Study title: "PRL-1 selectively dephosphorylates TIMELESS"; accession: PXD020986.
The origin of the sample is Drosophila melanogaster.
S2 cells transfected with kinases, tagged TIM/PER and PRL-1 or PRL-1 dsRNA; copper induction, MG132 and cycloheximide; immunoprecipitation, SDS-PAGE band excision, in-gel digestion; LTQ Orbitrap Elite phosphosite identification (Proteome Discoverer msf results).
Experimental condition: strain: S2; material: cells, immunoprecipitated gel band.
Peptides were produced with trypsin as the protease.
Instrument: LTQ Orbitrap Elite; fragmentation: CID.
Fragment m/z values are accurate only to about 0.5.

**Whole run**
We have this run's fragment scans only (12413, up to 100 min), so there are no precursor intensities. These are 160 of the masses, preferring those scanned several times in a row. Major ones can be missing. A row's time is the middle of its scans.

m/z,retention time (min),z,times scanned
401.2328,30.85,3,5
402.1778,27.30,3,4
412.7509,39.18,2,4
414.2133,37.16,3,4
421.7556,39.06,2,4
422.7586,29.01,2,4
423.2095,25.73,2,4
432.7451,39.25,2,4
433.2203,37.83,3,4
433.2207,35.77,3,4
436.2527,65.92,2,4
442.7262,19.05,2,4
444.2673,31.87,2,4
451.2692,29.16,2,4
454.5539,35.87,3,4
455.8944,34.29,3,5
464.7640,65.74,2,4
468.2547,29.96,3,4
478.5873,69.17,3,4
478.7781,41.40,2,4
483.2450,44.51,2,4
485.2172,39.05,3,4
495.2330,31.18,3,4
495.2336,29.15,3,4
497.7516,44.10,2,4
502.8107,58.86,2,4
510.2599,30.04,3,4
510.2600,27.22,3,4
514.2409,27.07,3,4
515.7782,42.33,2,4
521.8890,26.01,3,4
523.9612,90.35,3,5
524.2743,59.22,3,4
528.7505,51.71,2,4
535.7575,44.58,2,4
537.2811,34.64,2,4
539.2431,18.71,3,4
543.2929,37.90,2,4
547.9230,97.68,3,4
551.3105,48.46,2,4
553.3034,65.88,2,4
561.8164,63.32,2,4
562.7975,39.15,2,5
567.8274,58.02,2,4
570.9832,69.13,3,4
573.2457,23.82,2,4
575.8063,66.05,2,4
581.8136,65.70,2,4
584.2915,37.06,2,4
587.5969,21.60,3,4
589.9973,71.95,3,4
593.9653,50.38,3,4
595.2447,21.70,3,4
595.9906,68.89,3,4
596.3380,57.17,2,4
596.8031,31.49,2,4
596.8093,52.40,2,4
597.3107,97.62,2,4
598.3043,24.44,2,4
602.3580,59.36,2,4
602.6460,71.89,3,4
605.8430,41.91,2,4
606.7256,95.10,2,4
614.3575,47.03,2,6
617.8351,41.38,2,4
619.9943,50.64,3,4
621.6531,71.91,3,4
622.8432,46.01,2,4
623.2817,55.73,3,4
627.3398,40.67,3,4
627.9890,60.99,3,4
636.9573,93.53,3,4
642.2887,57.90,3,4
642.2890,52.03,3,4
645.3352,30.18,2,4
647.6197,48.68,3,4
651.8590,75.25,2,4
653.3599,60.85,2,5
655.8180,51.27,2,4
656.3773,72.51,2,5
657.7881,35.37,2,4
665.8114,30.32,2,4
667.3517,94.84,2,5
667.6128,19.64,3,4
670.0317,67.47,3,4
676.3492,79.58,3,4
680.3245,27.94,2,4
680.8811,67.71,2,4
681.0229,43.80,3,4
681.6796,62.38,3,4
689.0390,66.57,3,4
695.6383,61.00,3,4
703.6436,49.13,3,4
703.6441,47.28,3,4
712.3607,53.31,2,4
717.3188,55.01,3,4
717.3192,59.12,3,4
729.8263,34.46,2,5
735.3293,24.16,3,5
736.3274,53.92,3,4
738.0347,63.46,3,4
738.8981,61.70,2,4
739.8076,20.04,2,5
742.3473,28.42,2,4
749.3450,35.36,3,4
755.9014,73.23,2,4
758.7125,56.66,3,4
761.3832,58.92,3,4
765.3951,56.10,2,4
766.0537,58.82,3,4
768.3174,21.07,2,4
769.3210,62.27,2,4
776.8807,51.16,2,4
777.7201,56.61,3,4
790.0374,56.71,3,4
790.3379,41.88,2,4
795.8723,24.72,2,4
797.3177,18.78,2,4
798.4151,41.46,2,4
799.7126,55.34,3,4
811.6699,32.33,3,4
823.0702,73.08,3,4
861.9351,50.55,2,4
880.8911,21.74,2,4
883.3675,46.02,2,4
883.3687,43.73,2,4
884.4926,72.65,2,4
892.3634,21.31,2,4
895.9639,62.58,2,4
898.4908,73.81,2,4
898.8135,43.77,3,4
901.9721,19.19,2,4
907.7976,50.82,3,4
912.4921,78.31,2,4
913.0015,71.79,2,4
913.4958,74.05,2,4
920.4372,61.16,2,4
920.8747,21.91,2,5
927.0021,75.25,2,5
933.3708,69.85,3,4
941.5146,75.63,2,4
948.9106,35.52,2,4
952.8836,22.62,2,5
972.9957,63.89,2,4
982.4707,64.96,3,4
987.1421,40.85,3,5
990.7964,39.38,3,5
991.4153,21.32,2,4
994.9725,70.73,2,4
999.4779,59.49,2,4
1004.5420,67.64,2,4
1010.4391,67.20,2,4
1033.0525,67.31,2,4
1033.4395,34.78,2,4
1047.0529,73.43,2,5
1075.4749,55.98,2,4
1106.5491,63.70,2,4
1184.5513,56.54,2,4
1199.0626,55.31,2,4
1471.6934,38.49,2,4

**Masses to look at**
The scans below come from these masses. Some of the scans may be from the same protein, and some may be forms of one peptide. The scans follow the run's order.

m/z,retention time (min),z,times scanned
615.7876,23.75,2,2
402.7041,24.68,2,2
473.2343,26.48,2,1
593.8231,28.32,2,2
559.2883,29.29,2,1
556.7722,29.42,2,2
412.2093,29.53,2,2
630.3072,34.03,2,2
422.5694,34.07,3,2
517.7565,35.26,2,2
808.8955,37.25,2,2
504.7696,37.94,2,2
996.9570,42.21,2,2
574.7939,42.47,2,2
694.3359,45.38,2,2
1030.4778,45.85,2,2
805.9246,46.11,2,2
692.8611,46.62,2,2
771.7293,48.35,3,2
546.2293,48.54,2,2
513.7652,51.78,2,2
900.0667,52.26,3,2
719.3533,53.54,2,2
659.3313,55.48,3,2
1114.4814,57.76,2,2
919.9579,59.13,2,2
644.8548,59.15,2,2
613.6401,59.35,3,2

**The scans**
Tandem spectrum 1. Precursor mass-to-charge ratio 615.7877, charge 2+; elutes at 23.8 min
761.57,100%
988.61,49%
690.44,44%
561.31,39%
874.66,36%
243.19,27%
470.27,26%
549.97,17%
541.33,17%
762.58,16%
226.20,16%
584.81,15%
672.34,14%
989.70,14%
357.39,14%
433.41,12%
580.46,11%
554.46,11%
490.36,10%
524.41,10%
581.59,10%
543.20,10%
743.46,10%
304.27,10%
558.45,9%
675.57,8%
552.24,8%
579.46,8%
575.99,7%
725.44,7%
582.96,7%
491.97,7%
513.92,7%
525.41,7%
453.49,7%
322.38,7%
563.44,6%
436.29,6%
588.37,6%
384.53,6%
Likeliest peptide: NQNLAEQEER, 99%
Labelled peaks: 226.20 is b2-17; 243.19 is b2; 304.27 is y2; 357.39 is b3; 433.41 is y3; 453.49 is b4-17; 470.27 is b4; 524.41 is b5-17; 541.33 is b5; 549.97 is y9-18^2; 561.31 is y4; 672.34 is y5-18; 690.44 is y5; 743.46 is y6-18; 761.57 is y6; 762.58 is y6 13C; 874.66 is y7; 988.61 is y8; 989.70 is y8 13C

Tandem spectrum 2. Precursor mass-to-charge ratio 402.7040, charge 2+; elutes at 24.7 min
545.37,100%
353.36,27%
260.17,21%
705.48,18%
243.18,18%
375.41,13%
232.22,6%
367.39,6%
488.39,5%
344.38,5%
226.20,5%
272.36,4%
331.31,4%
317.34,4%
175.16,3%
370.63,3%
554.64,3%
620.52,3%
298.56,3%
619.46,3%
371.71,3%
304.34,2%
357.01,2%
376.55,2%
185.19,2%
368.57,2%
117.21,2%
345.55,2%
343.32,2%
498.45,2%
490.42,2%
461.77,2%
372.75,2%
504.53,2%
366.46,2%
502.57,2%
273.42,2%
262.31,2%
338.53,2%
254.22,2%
Likeliest peptide: VC(cam)GLAER, 99%
Labelled peaks: 175.16 is y1; 232.22 is a2; 243.18 is b2-17; 260.17 is b2; 304.34 is y2; 317.34 is b3; 353.36 is y6^2; 375.41 is y3; 376.55 is y3 13C; 488.39 is y4; 545.37 is y5; 705.48 is y6

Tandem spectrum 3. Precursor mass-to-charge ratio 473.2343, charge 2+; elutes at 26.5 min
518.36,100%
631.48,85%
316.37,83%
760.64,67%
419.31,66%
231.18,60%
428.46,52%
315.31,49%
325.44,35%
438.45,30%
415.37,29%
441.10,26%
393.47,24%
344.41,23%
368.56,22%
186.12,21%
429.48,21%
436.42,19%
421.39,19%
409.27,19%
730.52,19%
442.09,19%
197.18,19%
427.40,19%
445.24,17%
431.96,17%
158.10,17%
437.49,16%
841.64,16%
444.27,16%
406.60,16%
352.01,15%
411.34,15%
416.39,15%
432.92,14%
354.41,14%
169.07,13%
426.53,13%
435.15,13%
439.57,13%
Likeliest peptide: NAELVEDR, 99%
Labelled peaks: 158.10 is a2 or y1-17; 169.07 is b2-17; 186.12 is b2; 315.31 is b3; 316.37 is y5^2; 411.34 is b4-17; 419.31 is y3; 428.46 is b4; 429.48 is b4 13C; 518.36 is y4; 631.48 is y5; 760.64 is y6

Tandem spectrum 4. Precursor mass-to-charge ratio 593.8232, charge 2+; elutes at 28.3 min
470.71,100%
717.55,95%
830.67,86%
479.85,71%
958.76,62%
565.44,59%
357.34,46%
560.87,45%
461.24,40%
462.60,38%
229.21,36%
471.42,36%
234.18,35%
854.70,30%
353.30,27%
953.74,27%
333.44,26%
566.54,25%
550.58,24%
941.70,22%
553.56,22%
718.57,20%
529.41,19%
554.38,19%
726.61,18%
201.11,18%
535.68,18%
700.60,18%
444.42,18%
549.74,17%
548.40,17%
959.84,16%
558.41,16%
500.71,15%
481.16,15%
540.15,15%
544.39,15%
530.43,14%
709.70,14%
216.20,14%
Likeliest peptide: VEQLQQQVSK, 99%
Labelled peaks: 229.21 is b2; 234.18 is y2; 333.44 is y3; 357.34 is b3; 444.42 is y4-17; 479.85 is y8^2; 535.68 is y9-18^2; 544.39 is y9^2; 700.60 is y6-17; 717.55 is y6; 718.57 is y6 13C; 726.61 is b6; 830.67 is y7; 854.70 is b7; 941.70 is y8-17; 953.74 is b8; 958.76 is y8; 959.84 is y8 13C

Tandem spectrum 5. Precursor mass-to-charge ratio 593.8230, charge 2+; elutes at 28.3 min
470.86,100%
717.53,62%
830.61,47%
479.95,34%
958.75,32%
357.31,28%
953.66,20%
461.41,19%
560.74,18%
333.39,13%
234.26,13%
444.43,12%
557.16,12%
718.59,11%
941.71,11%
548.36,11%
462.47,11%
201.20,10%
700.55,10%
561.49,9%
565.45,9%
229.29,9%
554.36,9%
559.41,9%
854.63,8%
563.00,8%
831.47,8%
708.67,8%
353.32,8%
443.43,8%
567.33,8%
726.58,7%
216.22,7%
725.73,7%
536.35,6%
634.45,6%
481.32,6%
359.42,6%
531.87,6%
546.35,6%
Same precursor as scan 4 and at about the same time. The peaks in common include scan 4's b7, b8, y2, y3, y6, y7, y8 and y8^2.
Likeliest peptide: VEQLQQQVSK, 99%
Labelled peaks: 201.20 is a2; 216.22 is y2-18; 229.29 is b2; 234.26 is y2; 333.39 is y3; 357.31 is b3; 359.42 is y6^2; 443.43 is y4-18; 444.43 is y4-17; 461.41 is y4; 470.86 is y8-18^2; 479.95 is y8^2; 700.55 is y6-17; 717.53 is y6; 718.59 is y6 13C; 726.58 is b6; 830.61 is y7; 831.47 is y7 13C; 854.63 is b7; 941.71 is y8-17; 953.66 is b8; 958.75 is y8

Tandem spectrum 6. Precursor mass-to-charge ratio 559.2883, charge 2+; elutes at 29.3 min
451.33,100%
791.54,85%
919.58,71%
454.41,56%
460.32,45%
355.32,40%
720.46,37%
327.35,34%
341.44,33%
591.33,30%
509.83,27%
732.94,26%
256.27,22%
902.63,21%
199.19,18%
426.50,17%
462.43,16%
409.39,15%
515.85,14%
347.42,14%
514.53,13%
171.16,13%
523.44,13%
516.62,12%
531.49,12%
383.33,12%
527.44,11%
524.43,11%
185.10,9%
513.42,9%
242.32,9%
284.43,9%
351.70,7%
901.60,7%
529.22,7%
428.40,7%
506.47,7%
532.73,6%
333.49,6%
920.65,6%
Likeliest peptide: VVQAEEDSLK, 99%
Labelled peaks: 171.16 is a2; 199.19 is b2; 242.32 is y2-18; 327.35 is b3; 347.42 is y3; 351.70 is y6-18^2; 460.32 is y8^2; 462.43 is y4; 509.83 is y9^2; 527.44 is b5; 591.33 is y5; 720.46 is y6; 791.54 is y7; 901.60 is y8-18; 902.63 is y8-17; 919.58 is y8; 920.65 is y8 13C

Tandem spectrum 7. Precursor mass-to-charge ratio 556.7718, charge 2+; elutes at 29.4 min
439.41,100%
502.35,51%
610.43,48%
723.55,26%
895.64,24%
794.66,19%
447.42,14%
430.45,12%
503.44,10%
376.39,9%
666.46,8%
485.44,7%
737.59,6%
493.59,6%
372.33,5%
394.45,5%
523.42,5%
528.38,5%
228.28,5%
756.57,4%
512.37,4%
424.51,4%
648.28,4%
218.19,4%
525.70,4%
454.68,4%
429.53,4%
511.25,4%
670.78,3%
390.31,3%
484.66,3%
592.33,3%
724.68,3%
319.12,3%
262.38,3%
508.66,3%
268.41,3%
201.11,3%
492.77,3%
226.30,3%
Likeliest peptide: GC(cam)TALYATQK, 99%
Labelled peaks: 218.19 is b2; 319.12 is b3; 372.33 is b4-18; 376.39 is y3; 390.31 is b4; 430.45 is y4-17; 439.41 is y8-18^2; 447.42 is y4; 485.44 is b5-18; 528.38 is y9^2; 610.43 is y5; 666.46 is b6; 723.55 is y6; 724.68 is y6 13C; 737.59 is b7; 794.66 is y7; 895.64 is y8

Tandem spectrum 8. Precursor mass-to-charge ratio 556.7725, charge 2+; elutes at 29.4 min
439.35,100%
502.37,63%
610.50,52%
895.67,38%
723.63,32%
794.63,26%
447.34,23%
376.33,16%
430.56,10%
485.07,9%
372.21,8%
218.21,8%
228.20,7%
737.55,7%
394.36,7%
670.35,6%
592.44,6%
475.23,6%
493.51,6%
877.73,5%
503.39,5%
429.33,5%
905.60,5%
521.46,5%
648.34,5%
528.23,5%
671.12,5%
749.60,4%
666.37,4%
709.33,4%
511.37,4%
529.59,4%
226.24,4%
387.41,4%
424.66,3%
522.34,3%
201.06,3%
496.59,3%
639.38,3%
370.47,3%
Same precursor as scan 7 and at about the same time. The peaks in common include scan 7's b6, b7, y3, y4, y5, y6, y7 and y8.
Likeliest peptide: GC(cam)TALYATQK, 99%
Labelled peaks: 218.21 is b2; 372.21 is b4-18; 376.33 is y3; 429.33 is y4-18; 439.35 is y8-18^2; 447.34 is y4; 503.39 is b5; 592.44 is y5-18; 610.50 is y5; 648.34 is b6-18; 666.37 is b6; 723.63 is y6; 737.55 is b7; 794.63 is y7; 877.73 is y8-18; 895.67 is y8

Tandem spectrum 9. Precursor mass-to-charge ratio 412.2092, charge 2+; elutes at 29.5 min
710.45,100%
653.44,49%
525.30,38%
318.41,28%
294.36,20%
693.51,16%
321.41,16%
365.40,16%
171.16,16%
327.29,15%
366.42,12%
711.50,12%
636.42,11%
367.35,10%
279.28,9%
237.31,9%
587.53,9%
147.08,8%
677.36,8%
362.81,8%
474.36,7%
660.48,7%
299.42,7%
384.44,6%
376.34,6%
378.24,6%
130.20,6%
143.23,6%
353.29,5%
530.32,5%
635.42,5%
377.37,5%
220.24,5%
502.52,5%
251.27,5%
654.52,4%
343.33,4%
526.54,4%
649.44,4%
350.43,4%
Likeliest peptide: LGQC(cam)AFK, 99%
Labelled peaks: 130.20 is y1-17; 143.23 is a2; 147.08 is y1; 171.16 is b2; 294.36 is y2; 299.42 is b3; 327.29 is y5^2; 365.40 is y3; 525.30 is y4; 530.32 is b5; 635.42 is y5-18; 636.42 is y5-17; 649.44 is a6; 653.44 is y5; 654.52 is y5 13C; 660.48 is b6-17; 677.36 is b6; 710.45 is y6; 711.50 is y6 13C

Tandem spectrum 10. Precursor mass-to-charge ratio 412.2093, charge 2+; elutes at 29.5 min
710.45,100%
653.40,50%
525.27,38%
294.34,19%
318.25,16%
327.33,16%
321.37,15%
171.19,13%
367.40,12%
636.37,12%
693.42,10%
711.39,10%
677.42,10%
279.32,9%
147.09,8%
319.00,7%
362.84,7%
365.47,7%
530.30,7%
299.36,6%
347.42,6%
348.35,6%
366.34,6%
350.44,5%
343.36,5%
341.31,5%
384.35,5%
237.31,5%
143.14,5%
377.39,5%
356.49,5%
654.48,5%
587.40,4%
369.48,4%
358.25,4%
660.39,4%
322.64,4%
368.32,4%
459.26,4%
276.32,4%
The same precursor as scan 9 and at about the same time. Recurring here: scan 9's b5, b6, y1, y2, y4, y5, y5^2 and y6.
Likeliest peptide: LGQC(cam)AFK, 99%
Labelled peaks: 143.14 is a2; 147.09 is y1; 171.19 is b2; 276.32 is y2-18; 294.34 is y2; 299.36 is b3; 327.33 is y5^2; 459.26 is b4; 525.27 is y4; 530.30 is b5; 636.37 is y5-17; 653.40 is y5; 654.48 is y5 13C; 660.39 is b6-17; 677.42 is b6; 693.42 is y6-17; 710.45 is y6; 711.39 is y6 13C

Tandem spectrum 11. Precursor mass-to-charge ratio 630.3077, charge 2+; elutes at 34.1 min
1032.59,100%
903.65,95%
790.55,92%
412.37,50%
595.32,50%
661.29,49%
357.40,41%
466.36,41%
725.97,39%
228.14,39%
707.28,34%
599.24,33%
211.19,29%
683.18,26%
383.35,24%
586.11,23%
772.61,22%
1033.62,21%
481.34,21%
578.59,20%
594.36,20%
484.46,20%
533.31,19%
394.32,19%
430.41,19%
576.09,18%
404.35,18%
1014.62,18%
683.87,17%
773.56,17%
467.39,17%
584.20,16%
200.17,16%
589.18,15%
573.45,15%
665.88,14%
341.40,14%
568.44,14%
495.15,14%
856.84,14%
Likeliest peptide: NLELEQEQEK, 99%
Labelled peaks: 200.17 is a2; 211.19 is b2-17; 228.14 is b2; 357.40 is b3; 404.35 is y3; 533.31 is y4; 573.45 is y9^2; 599.24 is b5; 661.29 is y5; 790.55 is y6; 903.65 is y7; 1014.62 is y8-18; 1032.59 is y8; 1033.62 is y8 13C

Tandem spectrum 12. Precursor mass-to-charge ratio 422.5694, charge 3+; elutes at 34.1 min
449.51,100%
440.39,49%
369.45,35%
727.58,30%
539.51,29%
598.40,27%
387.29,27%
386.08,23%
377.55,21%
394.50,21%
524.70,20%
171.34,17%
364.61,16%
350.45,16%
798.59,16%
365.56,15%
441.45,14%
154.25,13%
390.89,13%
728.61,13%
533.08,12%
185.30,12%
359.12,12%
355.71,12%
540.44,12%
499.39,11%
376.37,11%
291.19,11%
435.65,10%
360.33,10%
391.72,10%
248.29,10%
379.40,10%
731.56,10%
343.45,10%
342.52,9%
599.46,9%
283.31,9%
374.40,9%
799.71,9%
Likeliest peptide: LRNDVEVAPPR, 99%
Labelled peaks: 185.30 is y3^2; 364.61 is b6^2; 369.45 is y3; 440.39 is y4; 441.45 is y4 13C; 449.51 is b8^2; 499.39 is b4; 539.51 is y5; 540.44 is y5 13C; 598.40 is b5; 599.46 is b5 13C; 727.58 is b6; 728.61 is b6 13C

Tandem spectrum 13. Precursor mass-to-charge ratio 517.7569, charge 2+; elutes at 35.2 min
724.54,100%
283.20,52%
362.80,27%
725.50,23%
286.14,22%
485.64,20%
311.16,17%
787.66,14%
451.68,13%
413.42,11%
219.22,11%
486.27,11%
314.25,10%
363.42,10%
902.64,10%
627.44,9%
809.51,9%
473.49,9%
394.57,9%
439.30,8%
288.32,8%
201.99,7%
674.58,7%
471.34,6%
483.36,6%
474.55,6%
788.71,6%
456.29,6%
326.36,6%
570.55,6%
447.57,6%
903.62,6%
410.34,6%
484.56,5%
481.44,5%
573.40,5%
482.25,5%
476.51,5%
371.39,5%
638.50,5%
Likeliest peptide: M(ox)YPGPLQGR, 98%
Labelled peaks: 283.20 is a2; 286.14 is y5^2; 311.16 is b2; 314.25 is y6^2; 362.80 is y7^2; 456.29 is y4-17; 473.49 is y4; 570.55 is y5; 627.44 is y6; 724.54 is y7; 725.50 is y7 13C

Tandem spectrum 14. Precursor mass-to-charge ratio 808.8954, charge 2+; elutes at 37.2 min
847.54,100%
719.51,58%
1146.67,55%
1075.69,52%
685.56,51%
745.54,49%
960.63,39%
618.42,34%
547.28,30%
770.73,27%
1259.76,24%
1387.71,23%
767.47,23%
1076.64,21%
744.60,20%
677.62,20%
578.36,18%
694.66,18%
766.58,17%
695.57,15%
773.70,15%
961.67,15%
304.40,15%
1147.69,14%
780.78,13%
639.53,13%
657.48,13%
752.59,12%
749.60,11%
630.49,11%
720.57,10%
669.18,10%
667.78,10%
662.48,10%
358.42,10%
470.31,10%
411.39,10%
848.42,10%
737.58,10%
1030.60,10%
Likeliest peptide: TQQLADIQTANEER, 99%
Labelled peaks: 304.40 is y2; 358.42 is b3; 547.28 is y4; 618.42 is y5; 630.49 is y11^2; 639.53 is b6-18; 657.48 is b6; 685.56 is y12-18^2; 694.66 is y12^2; 719.51 is y6; 720.57 is y6 13C; 749.60 is y13-18^2; 752.59 is b7-18; 847.54 is y7; 848.42 is y7 13C; 960.63 is y8; 961.67 is y8 13C; 1075.69 is y9; 1076.64 is y9 13C; 1146.67 is y10; 1147.69 is y10 13C; 1259.76 is y11; 1387.71 is y12

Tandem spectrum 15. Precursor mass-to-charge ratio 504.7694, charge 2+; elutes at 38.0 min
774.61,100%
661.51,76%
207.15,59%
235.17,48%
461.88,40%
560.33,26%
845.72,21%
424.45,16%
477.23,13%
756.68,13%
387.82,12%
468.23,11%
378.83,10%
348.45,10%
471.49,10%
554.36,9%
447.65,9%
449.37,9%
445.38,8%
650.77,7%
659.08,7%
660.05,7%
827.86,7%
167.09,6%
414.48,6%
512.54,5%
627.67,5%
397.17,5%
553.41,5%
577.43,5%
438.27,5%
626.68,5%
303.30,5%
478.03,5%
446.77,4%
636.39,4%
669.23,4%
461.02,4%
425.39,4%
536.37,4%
Likeliest peptide: YALTDVAQK, 99%
Labelled peaks: 207.15 is a2; 235.17 is b2; 348.45 is b3; 378.83 is y7-18^2; 387.82 is y7^2; 445.38 is y4; 449.37 is b4; 536.37 is a5; 560.33 is y5; 661.51 is y6; 756.68 is y7-18; 774.61 is y7; 845.72 is y8

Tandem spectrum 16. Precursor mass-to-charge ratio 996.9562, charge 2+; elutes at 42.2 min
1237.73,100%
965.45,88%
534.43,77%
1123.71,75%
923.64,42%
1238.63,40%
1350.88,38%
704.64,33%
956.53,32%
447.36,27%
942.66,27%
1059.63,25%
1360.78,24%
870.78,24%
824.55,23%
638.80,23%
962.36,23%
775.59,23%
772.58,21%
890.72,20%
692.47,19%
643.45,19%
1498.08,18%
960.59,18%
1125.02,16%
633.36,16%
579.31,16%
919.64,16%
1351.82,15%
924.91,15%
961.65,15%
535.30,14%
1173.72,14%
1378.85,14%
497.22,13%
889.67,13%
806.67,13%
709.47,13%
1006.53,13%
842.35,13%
Likeliest peptide: FYGQM(ox)INSM(ox)NAAVSAAASK, 99%
Labelled peaks: 447.36 is y5; 534.43 is y6; 535.30 is y6 13C; 643.45 is b5; 704.64 is y8; 775.59 is y9; 842.35 is y17^2; 889.67 is y10; 923.64 is y18^2; 1123.71 is y12; 1237.73 is y13; 1238.63 is y13 13C; 1350.88 is y14; 1351.82 is y14 13C; 1360.78 is b12

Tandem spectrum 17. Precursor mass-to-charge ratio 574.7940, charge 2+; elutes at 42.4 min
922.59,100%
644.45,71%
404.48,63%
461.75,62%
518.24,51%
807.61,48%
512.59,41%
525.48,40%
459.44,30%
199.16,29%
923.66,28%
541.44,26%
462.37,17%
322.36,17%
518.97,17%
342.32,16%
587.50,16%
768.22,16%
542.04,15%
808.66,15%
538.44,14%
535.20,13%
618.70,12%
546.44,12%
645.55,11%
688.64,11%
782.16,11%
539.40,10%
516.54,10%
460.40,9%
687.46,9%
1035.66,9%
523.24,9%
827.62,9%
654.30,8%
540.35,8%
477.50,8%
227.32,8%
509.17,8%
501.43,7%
Likeliest peptide: ILDYGQHFR, 99%
Labelled peaks: 227.32 is b2; 322.36 is y2; 342.32 is b3; 404.48 is y6^2; 459.44 is y3; 460.40 is y3 13C; 461.75 is y7^2; 477.50 is a4; 518.24 is y8^2; 587.50 is y4; 644.45 is y5; 645.55 is y5 13C; 807.61 is y6; 808.66 is y6 13C; 827.62 is b7; 922.59 is y7; 923.66 is y7 13C; 1035.66 is y8

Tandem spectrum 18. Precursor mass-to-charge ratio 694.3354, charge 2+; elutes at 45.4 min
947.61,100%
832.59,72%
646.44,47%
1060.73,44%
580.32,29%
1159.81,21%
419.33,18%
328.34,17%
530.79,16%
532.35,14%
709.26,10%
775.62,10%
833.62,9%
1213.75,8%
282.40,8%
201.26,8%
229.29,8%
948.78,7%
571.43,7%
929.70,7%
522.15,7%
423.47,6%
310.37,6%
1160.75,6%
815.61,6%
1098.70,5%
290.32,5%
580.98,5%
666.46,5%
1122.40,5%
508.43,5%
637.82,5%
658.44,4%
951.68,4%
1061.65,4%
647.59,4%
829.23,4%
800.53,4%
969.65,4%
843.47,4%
Likeliest peptide: EVVLDGENLEDR, 99%
Labelled peaks: 201.26 is a2; 229.29 is b2; 290.32 is y2; 310.37 is b3-18; 328.34 is b3; 419.33 is y3; 423.47 is b4-18; 530.79 is y9^2; 532.35 is y4; 571.43 is y10-18^2; 580.32 is y10^2; 646.44 is y5; 647.59 is y5 13C; 775.62 is y6; 815.61 is y7-17; 832.59 is y7; 833.62 is y7 13C; 929.70 is y8-18; 947.61 is y8; 948.78 is y8 13C; 951.68 is b9-18; 969.65 is b9; 1060.73 is y9; 1061.65 is y9 13C; 1098.70 is b10; 1159.81 is y10; 1160.75 is y10 13C; 1213.75 is b11

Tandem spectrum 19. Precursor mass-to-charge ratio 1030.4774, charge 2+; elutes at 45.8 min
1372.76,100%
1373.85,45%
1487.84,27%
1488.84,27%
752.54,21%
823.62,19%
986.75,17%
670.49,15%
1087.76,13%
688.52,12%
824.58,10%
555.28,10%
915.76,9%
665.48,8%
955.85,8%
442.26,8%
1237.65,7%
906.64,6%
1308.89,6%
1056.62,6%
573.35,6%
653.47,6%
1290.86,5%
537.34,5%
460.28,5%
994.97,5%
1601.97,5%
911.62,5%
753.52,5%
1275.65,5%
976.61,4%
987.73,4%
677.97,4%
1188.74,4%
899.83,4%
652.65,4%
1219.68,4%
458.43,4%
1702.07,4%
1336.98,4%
Likeliest peptide: TEQTLDPSTTYASTNFQR, 99%
Labelled peaks: 442.26 is b4-18; 460.28 is b4; 555.28 is b5-18; 573.35 is b5; 665.48 is y5; 670.49 is b6-18; 677.97 is y12-18^2; 688.52 is b6; 752.54 is y6; 753.52 is y6 13C; 823.62 is y7; 824.58 is y7 13C; 906.64 is y16-18^2; 915.76 is y16^2; 986.75 is y8; 987.73 is y8 13C; 1056.62 is b10-18; 1087.76 is y9; 1188.74 is y10; 1219.68 is b11-18; 1237.65 is b11; 1275.65 is y11; 1290.86 is b12-18; 1308.89 is b12; 1372.76 is y12; 1373.85 is y12 13C; 1487.84 is y13; 1488.84 is y13 13C; 1702.07 is y15

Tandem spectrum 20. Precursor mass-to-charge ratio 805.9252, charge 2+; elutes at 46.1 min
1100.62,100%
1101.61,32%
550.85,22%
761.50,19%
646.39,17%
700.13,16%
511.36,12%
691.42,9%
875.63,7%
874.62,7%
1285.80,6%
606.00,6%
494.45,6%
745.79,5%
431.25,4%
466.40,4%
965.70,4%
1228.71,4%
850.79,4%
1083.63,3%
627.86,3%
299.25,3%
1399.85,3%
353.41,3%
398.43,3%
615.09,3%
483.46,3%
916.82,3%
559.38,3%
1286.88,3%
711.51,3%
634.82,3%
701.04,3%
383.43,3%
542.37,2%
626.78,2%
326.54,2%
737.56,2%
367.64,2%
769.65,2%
Likeliest peptide: LVLGQPELDSQQQR, 99%
Labelled peaks: 326.54 is b3; 383.43 is b4; 431.25 is y3; 483.46 is a5; 494.45 is b5-17; 511.36 is b5; 550.85 is y9^2; 559.38 is y4; 615.09 is y10^2; 646.39 is y5; 700.13 is y12^2; 737.56 is b7; 761.50 is y6; 850.79 is b8; 874.62 is y7; 965.70 is b9; 1083.63 is y9-17; 1100.62 is y9; 1101.61 is y9 13C; 1228.71 is y10; 1285.80 is y11; 1286.88 is y11 13C

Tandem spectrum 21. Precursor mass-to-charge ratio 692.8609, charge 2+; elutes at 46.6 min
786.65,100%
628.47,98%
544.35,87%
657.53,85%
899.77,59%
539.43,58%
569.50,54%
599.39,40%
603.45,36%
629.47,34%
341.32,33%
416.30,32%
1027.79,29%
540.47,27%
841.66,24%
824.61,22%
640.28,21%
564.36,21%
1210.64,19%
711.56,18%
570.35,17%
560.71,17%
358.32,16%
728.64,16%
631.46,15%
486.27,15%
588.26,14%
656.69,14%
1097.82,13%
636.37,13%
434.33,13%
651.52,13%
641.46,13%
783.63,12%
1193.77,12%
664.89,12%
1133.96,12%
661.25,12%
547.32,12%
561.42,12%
Likeliest peptide: DNQQLELQQLR, 99%
Labelled peaks: 341.32 is b3-17; 358.32 is b3; 416.30 is y3; 486.27 is b4; 544.35 is y4; 599.39 is b5; 657.53 is y5; 711.56 is b6-17; 728.64 is b6; 786.65 is y6; 824.61 is b7-17; 841.66 is b7; 899.77 is y7; 1027.79 is y8; 1097.82 is b9; 1193.77 is b10-17; 1210.64 is b10

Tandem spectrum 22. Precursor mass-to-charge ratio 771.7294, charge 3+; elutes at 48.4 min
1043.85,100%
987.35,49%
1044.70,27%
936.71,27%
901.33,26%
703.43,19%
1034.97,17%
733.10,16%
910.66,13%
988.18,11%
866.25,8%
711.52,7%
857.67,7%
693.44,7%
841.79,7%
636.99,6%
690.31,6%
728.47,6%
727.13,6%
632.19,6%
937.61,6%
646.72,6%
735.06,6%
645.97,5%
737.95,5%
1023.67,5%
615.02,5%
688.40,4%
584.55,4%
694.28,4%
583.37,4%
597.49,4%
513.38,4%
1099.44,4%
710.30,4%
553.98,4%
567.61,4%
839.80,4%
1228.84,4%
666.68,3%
Likeliest peptide: VQLTAAQEQHALLAQQYASDK, 99%
Labelled peaks: 513.38 is b5; 553.98 is b10^2; 583.37 is y5; 584.55 is b6; 645.97 is b12^2; 711.52 is y6; 733.10 is y20-18^3; 841.79 is b8; 901.33 is y16^2; 910.66 is y8; 936.71 is y17^2; 987.35 is y18^2; 1023.67 is y9; 1034.97 is y19-18^2; 1043.85 is y19^2

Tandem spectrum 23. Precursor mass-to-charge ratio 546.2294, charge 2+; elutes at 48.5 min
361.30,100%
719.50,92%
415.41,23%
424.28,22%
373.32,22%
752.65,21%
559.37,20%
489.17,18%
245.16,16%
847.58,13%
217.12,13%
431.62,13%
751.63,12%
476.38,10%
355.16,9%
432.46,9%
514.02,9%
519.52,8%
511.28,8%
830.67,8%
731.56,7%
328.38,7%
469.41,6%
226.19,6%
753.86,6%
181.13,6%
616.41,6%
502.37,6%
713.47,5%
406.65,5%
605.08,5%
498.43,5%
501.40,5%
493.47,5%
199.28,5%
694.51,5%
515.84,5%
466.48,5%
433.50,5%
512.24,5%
Likeliest peptide: DEQWGDWR, 99%
Labelled peaks: 217.12 is a2; 245.16 is b2; 355.16 is b3-18; 361.30 is y2; 373.32 is b3; 415.41 is y6-18^2; 424.28 is y6^2; 476.38 is y3; 489.17 is y7^2; 559.37 is b4; 616.41 is b5; 713.47 is b6-18; 719.50 is y5; 731.56 is b6; 847.58 is y6

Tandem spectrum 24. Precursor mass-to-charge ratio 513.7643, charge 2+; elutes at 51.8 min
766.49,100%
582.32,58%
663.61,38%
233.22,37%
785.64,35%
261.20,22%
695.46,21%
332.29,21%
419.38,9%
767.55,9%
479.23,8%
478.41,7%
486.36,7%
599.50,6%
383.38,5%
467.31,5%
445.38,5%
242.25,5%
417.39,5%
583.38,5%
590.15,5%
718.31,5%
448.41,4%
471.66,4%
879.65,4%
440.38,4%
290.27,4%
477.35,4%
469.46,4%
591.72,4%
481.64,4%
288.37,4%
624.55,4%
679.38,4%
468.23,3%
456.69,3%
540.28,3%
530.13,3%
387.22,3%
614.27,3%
Likeliest peptide: FLALYEDR, 99%
Labelled peaks: 233.22 is a2; 261.20 is b2; 290.27 is y2; 332.29 is b3; 417.39 is a4; 419.38 is y3; 440.38 is y7^2; 445.38 is b4; 582.32 is y4; 583.38 is y4 13C; 695.46 is y5; 766.49 is y6; 767.55 is y6 13C; 879.65 is y7

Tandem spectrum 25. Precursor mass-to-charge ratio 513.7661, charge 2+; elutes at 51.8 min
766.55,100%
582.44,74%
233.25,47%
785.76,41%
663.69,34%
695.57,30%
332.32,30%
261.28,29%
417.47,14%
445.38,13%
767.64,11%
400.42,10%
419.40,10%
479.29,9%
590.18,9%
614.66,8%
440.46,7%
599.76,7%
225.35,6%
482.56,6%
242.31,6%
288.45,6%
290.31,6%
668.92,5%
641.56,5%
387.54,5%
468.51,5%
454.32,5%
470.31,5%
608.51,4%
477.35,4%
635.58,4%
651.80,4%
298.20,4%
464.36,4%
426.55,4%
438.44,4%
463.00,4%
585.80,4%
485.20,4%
Same precursor as scan 24 and at about the same time. Recurring here: that scan's b3, b4, y2, y3, y4, y5, y6 and y7^2.
Likeliest peptide: FLALYEDR, 99%
Labelled peaks: 233.25 is a2; 261.28 is b2; 290.31 is y2; 332.32 is b3; 417.47 is a4; 419.40 is y3; 440.46 is y7^2; 445.38 is b4; 582.44 is y4; 608.51 is b5; 695.57 is y5; 766.55 is y6; 767.64 is y6 13C

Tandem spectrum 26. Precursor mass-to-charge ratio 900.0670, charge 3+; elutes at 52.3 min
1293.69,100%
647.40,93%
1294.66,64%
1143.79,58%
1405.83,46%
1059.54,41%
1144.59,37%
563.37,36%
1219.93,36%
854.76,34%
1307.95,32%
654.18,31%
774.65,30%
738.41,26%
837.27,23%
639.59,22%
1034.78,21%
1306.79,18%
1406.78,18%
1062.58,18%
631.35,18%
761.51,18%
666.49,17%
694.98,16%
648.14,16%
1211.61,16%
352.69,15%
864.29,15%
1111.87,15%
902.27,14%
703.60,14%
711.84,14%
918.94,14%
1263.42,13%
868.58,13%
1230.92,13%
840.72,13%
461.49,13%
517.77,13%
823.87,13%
Likeliest peptide: NPGAQYPVSATGYVPYGM(ox)YEQM(ox)SR, 60%
Labelled peaks: 563.37 is b12-18^2; 631.35 is b6; 647.40 is y10^2; 654.18 is b13^2; 666.49 is y5; 703.60 is b14^2; 1034.78 is y18^2; 1143.79 is b12; 1144.59 is b12 13C; 1293.69 is y10; 1294.66 is y10 13C; 1306.79 is b13; 1405.83 is b14; 1406.78 is b14 13C

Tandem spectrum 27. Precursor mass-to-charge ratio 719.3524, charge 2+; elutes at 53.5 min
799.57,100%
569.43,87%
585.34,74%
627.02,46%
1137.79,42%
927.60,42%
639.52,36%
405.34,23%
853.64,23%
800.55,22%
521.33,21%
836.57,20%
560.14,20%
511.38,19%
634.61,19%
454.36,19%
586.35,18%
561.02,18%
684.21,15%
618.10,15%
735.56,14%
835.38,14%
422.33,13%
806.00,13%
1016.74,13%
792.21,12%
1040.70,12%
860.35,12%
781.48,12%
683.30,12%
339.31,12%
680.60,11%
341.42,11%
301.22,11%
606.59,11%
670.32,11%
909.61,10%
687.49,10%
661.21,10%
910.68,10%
Likeliest peptide: ANDPLQTLYQM(ox)K, 99%
Labelled peaks: 301.22 is b3; 405.34 is y3-17; 422.33 is y3; 511.38 is b5; 569.43 is y9^2; 585.34 is y4; 586.35 is y4 13C; 627.02 is y10^2; 639.52 is b6; 684.21 is y11^2; 799.57 is y6; 800.55 is y6 13C; 836.57 is b8-17; 853.64 is b8; 909.61 is y7-18; 927.60 is y7; 1016.74 is b9; 1040.70 is y8; 1137.79 is y9

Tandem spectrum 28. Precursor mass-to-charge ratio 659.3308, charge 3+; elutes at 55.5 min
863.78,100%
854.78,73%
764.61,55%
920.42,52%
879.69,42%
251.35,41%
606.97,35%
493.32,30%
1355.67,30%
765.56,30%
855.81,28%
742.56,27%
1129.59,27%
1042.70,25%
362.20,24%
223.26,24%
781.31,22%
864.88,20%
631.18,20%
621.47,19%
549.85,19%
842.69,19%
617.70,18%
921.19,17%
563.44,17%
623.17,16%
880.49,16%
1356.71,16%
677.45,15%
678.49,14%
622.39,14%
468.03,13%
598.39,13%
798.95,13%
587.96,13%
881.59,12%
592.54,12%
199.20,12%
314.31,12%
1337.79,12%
Likeliest peptide: HIELKPESYDSNFIQR, 99%
Labelled peaks: 223.26 is a2; 251.35 is b2; 362.20 is b3-18; 468.03 is b8^2; 493.32 is b4; 563.44 is y4; 606.97 is b10^2; 621.47 is b5; 677.45 is y5; 742.56 is y12^2; 764.61 is y6; 765.56 is y6 13C; 781.31 is b13^2; 798.95 is y13^2; 854.78 is y14-18^2; 863.78 is y14^2; 879.69 is y7; 880.49 is y7 13C; 920.42 is y15^2; 1042.70 is y8; 1129.59 is y9; 1355.67 is y11; 1356.71 is y11 13C

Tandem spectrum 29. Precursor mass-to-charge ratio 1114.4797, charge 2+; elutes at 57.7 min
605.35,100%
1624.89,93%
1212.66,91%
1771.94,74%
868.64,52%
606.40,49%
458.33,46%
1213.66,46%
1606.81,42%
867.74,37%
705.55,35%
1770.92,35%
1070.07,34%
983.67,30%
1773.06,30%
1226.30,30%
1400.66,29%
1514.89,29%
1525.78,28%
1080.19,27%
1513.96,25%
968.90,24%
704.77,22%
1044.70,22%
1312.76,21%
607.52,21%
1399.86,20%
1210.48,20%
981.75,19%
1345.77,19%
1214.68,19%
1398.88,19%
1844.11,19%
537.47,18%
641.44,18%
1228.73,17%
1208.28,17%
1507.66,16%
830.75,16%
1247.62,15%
Likeliest peptide: AGEQESLDSVDDDYVFPDAR, 90%
Labelled peaks: 458.33 is y4; 605.35 is y5; 606.40 is y5 13C; 704.77 is y6; 830.75 is b8; 867.74 is y7; 1212.66 is y10; 1213.66 is y10 13C; 1228.73 is b12-18; 1398.88 is y12; 1399.86 is y12 13C; 1507.66 is b14-17; 1513.96 is y13; 1514.89 is y13 13C; 1606.81 is b15-17; 1770.92 is b16

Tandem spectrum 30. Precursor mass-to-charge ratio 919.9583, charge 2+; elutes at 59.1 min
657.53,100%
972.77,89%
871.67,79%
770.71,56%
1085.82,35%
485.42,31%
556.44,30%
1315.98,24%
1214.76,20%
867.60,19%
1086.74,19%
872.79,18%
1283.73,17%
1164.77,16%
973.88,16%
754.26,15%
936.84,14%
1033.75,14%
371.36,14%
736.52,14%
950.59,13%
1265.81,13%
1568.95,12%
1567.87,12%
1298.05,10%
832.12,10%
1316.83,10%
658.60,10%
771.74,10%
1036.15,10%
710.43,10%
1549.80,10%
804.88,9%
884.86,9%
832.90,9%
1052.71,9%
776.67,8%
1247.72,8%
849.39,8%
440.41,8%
Likeliest peptide: YDSSATELTTLTANVPR, 99%
Labelled peaks: 371.36 is y3; 485.42 is y4; 556.44 is y5; 657.53 is y6; 658.60 is y6 13C; 736.52 is b7-18; 770.71 is y7; 771.74 is y7 13C; 849.39 is b8-18; 867.60 is b8; 871.67 is y8; 872.79 is y8 13C; 950.59 is b9-18; 972.77 is y9; 973.88 is y9 13C; 1085.82 is y10; 1086.74 is y10 13C; 1164.77 is b11-18; 1214.76 is y11; 1265.81 is b12-18; 1283.73 is b12; 1315.98 is y12; 1316.83 is y12 13C; 1549.80 is b15-18; 1567.87 is b15; 1568.95 is b15 13C

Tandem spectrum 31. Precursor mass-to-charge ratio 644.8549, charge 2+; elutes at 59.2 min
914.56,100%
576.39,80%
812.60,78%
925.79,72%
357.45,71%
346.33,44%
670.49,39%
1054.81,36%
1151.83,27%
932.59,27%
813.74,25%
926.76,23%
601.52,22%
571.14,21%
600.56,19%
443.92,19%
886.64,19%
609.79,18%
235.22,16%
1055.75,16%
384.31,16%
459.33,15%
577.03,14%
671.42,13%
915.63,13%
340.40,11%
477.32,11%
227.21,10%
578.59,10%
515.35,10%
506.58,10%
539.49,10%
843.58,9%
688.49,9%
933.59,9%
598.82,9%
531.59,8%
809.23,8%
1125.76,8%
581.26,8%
Likeliest peptide: HPELPNPFPLK, 99%
Labelled peaks: 235.22 is b2; 340.40 is y3-17; 346.33 is b3-18; 357.45 is y3; 459.33 is b4-18; 477.32 is b4; 576.39 is y10^2; 601.52 is y5; 670.49 is b6-18; 688.49 is b6; 812.60 is y7; 813.74 is y7 13C; 914.56 is b8-18; 925.79 is y8; 926.76 is y8 13C; 932.59 is b8; 933.59 is b8 13C; 1054.81 is y9; 1055.75 is y9 13C; 1125.76 is b10-17; 1151.83 is y10

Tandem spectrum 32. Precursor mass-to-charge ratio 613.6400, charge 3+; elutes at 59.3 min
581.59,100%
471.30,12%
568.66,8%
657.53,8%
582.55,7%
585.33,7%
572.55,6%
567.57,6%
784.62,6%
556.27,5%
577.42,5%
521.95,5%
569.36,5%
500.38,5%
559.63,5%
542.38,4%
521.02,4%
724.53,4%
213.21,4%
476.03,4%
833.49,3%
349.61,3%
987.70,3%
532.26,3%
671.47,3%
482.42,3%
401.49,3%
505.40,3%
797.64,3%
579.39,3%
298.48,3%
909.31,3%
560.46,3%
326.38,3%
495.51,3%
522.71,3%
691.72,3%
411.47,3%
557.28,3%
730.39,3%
Likeliest peptide: YDSSATELTTLTANVPR, 60%
Labelled peaks: 556.27 is y5; 657.53 is y6; 784.62 is b15^2

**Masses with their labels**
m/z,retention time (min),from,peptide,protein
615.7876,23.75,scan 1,NQNLAEQEER,lva
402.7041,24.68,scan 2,VC(cam)GLAER,Sec16
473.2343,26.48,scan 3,NAELVEDR,teq
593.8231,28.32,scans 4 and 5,VEQLQQQVSK,lva
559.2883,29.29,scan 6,VVQAEEDSLK,lva
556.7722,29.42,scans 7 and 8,GC(cam)TALYATQK,Sec16
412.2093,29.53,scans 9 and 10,LGQC(cam)AFK,teq
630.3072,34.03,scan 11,NLELEQEQEK,lva
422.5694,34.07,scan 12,LRNDVEVAPPR,Sec16
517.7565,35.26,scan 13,M(ox)YPGPLQGR,Sec16
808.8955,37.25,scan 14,TQQLADIQTANEER,lva
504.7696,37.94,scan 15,YALTDVAQK,Sec16
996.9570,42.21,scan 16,FYGQM(ox)INSM(ox)NAAVSAAASK,Sec16
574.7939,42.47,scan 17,ILDYGQHFR,Sec16
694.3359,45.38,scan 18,EVVLDGENLEDR,Sec16
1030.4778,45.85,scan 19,TEQTLDPSTTYASTNFQR,teq
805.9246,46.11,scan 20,LVLGQPELDSQQQR,Sec16
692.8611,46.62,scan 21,DNQQLELQQLR,lva
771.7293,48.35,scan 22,VQLTAAQEQHALLAQQYASDK,lva
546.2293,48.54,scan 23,DEQWGDWR,Sec16
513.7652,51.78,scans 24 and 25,FLALYEDR,Sec16
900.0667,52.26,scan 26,NPGAQYPVSATGYVPYGM(ox)YEQM(ox)SR (uncertain),"Sec16, if the peptide is right"
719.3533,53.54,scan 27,ANDPLQTLYQM(ox)K,Sec16
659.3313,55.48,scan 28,HIELKPESYDSNFIQR,Sec16
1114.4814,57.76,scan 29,AGEQESLDSVDDDYVFPDAR,teq
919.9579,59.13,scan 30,YDSSATELTTLTANVPR,Sec16
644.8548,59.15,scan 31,HPELPNPFPLK,teq
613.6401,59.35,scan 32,YDSSATELTTLTANVPR (uncertain),"Sec16, if the peptide is right"

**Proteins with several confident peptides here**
- Scans 1, 4, 5, 6, 11, 14, 21 and 22: 7 peptides of Protein lava lamp (lva, Q8MSS1). These scans cover residues 284-293, 341-350, 1135-1144, 1361-1381, 1811-1820, 1839-1852 and 2196-2206 of its 2779 residues.
- Scans 2, 7, 8, 12, 13, 15, 16, 17, 18, 20, 23, 24, 25, 27, 28 and 30: 14 peptides of Secretory 16, isoform J (Sec16, X2JEY9). These scans cover residues 544-557, 621-632, 964-982, 1199-1209, 1220-1228, 1250-1259, 1409-1425, 1433-1444, 1457-1464, 1515-1531, 1585-1593 and 1604-1626 of its 2242 residues. Scans 26 and 32 may belong here too.
- Scans 3, 9, 10, 19, 29 and 31: 5 peptides of SD02860p (teq, Q960G6). These scans cover residues 1648-1667, 1672-1689, 1760-1770, 1925-1931 and 2283-2290 of its 2409 residues.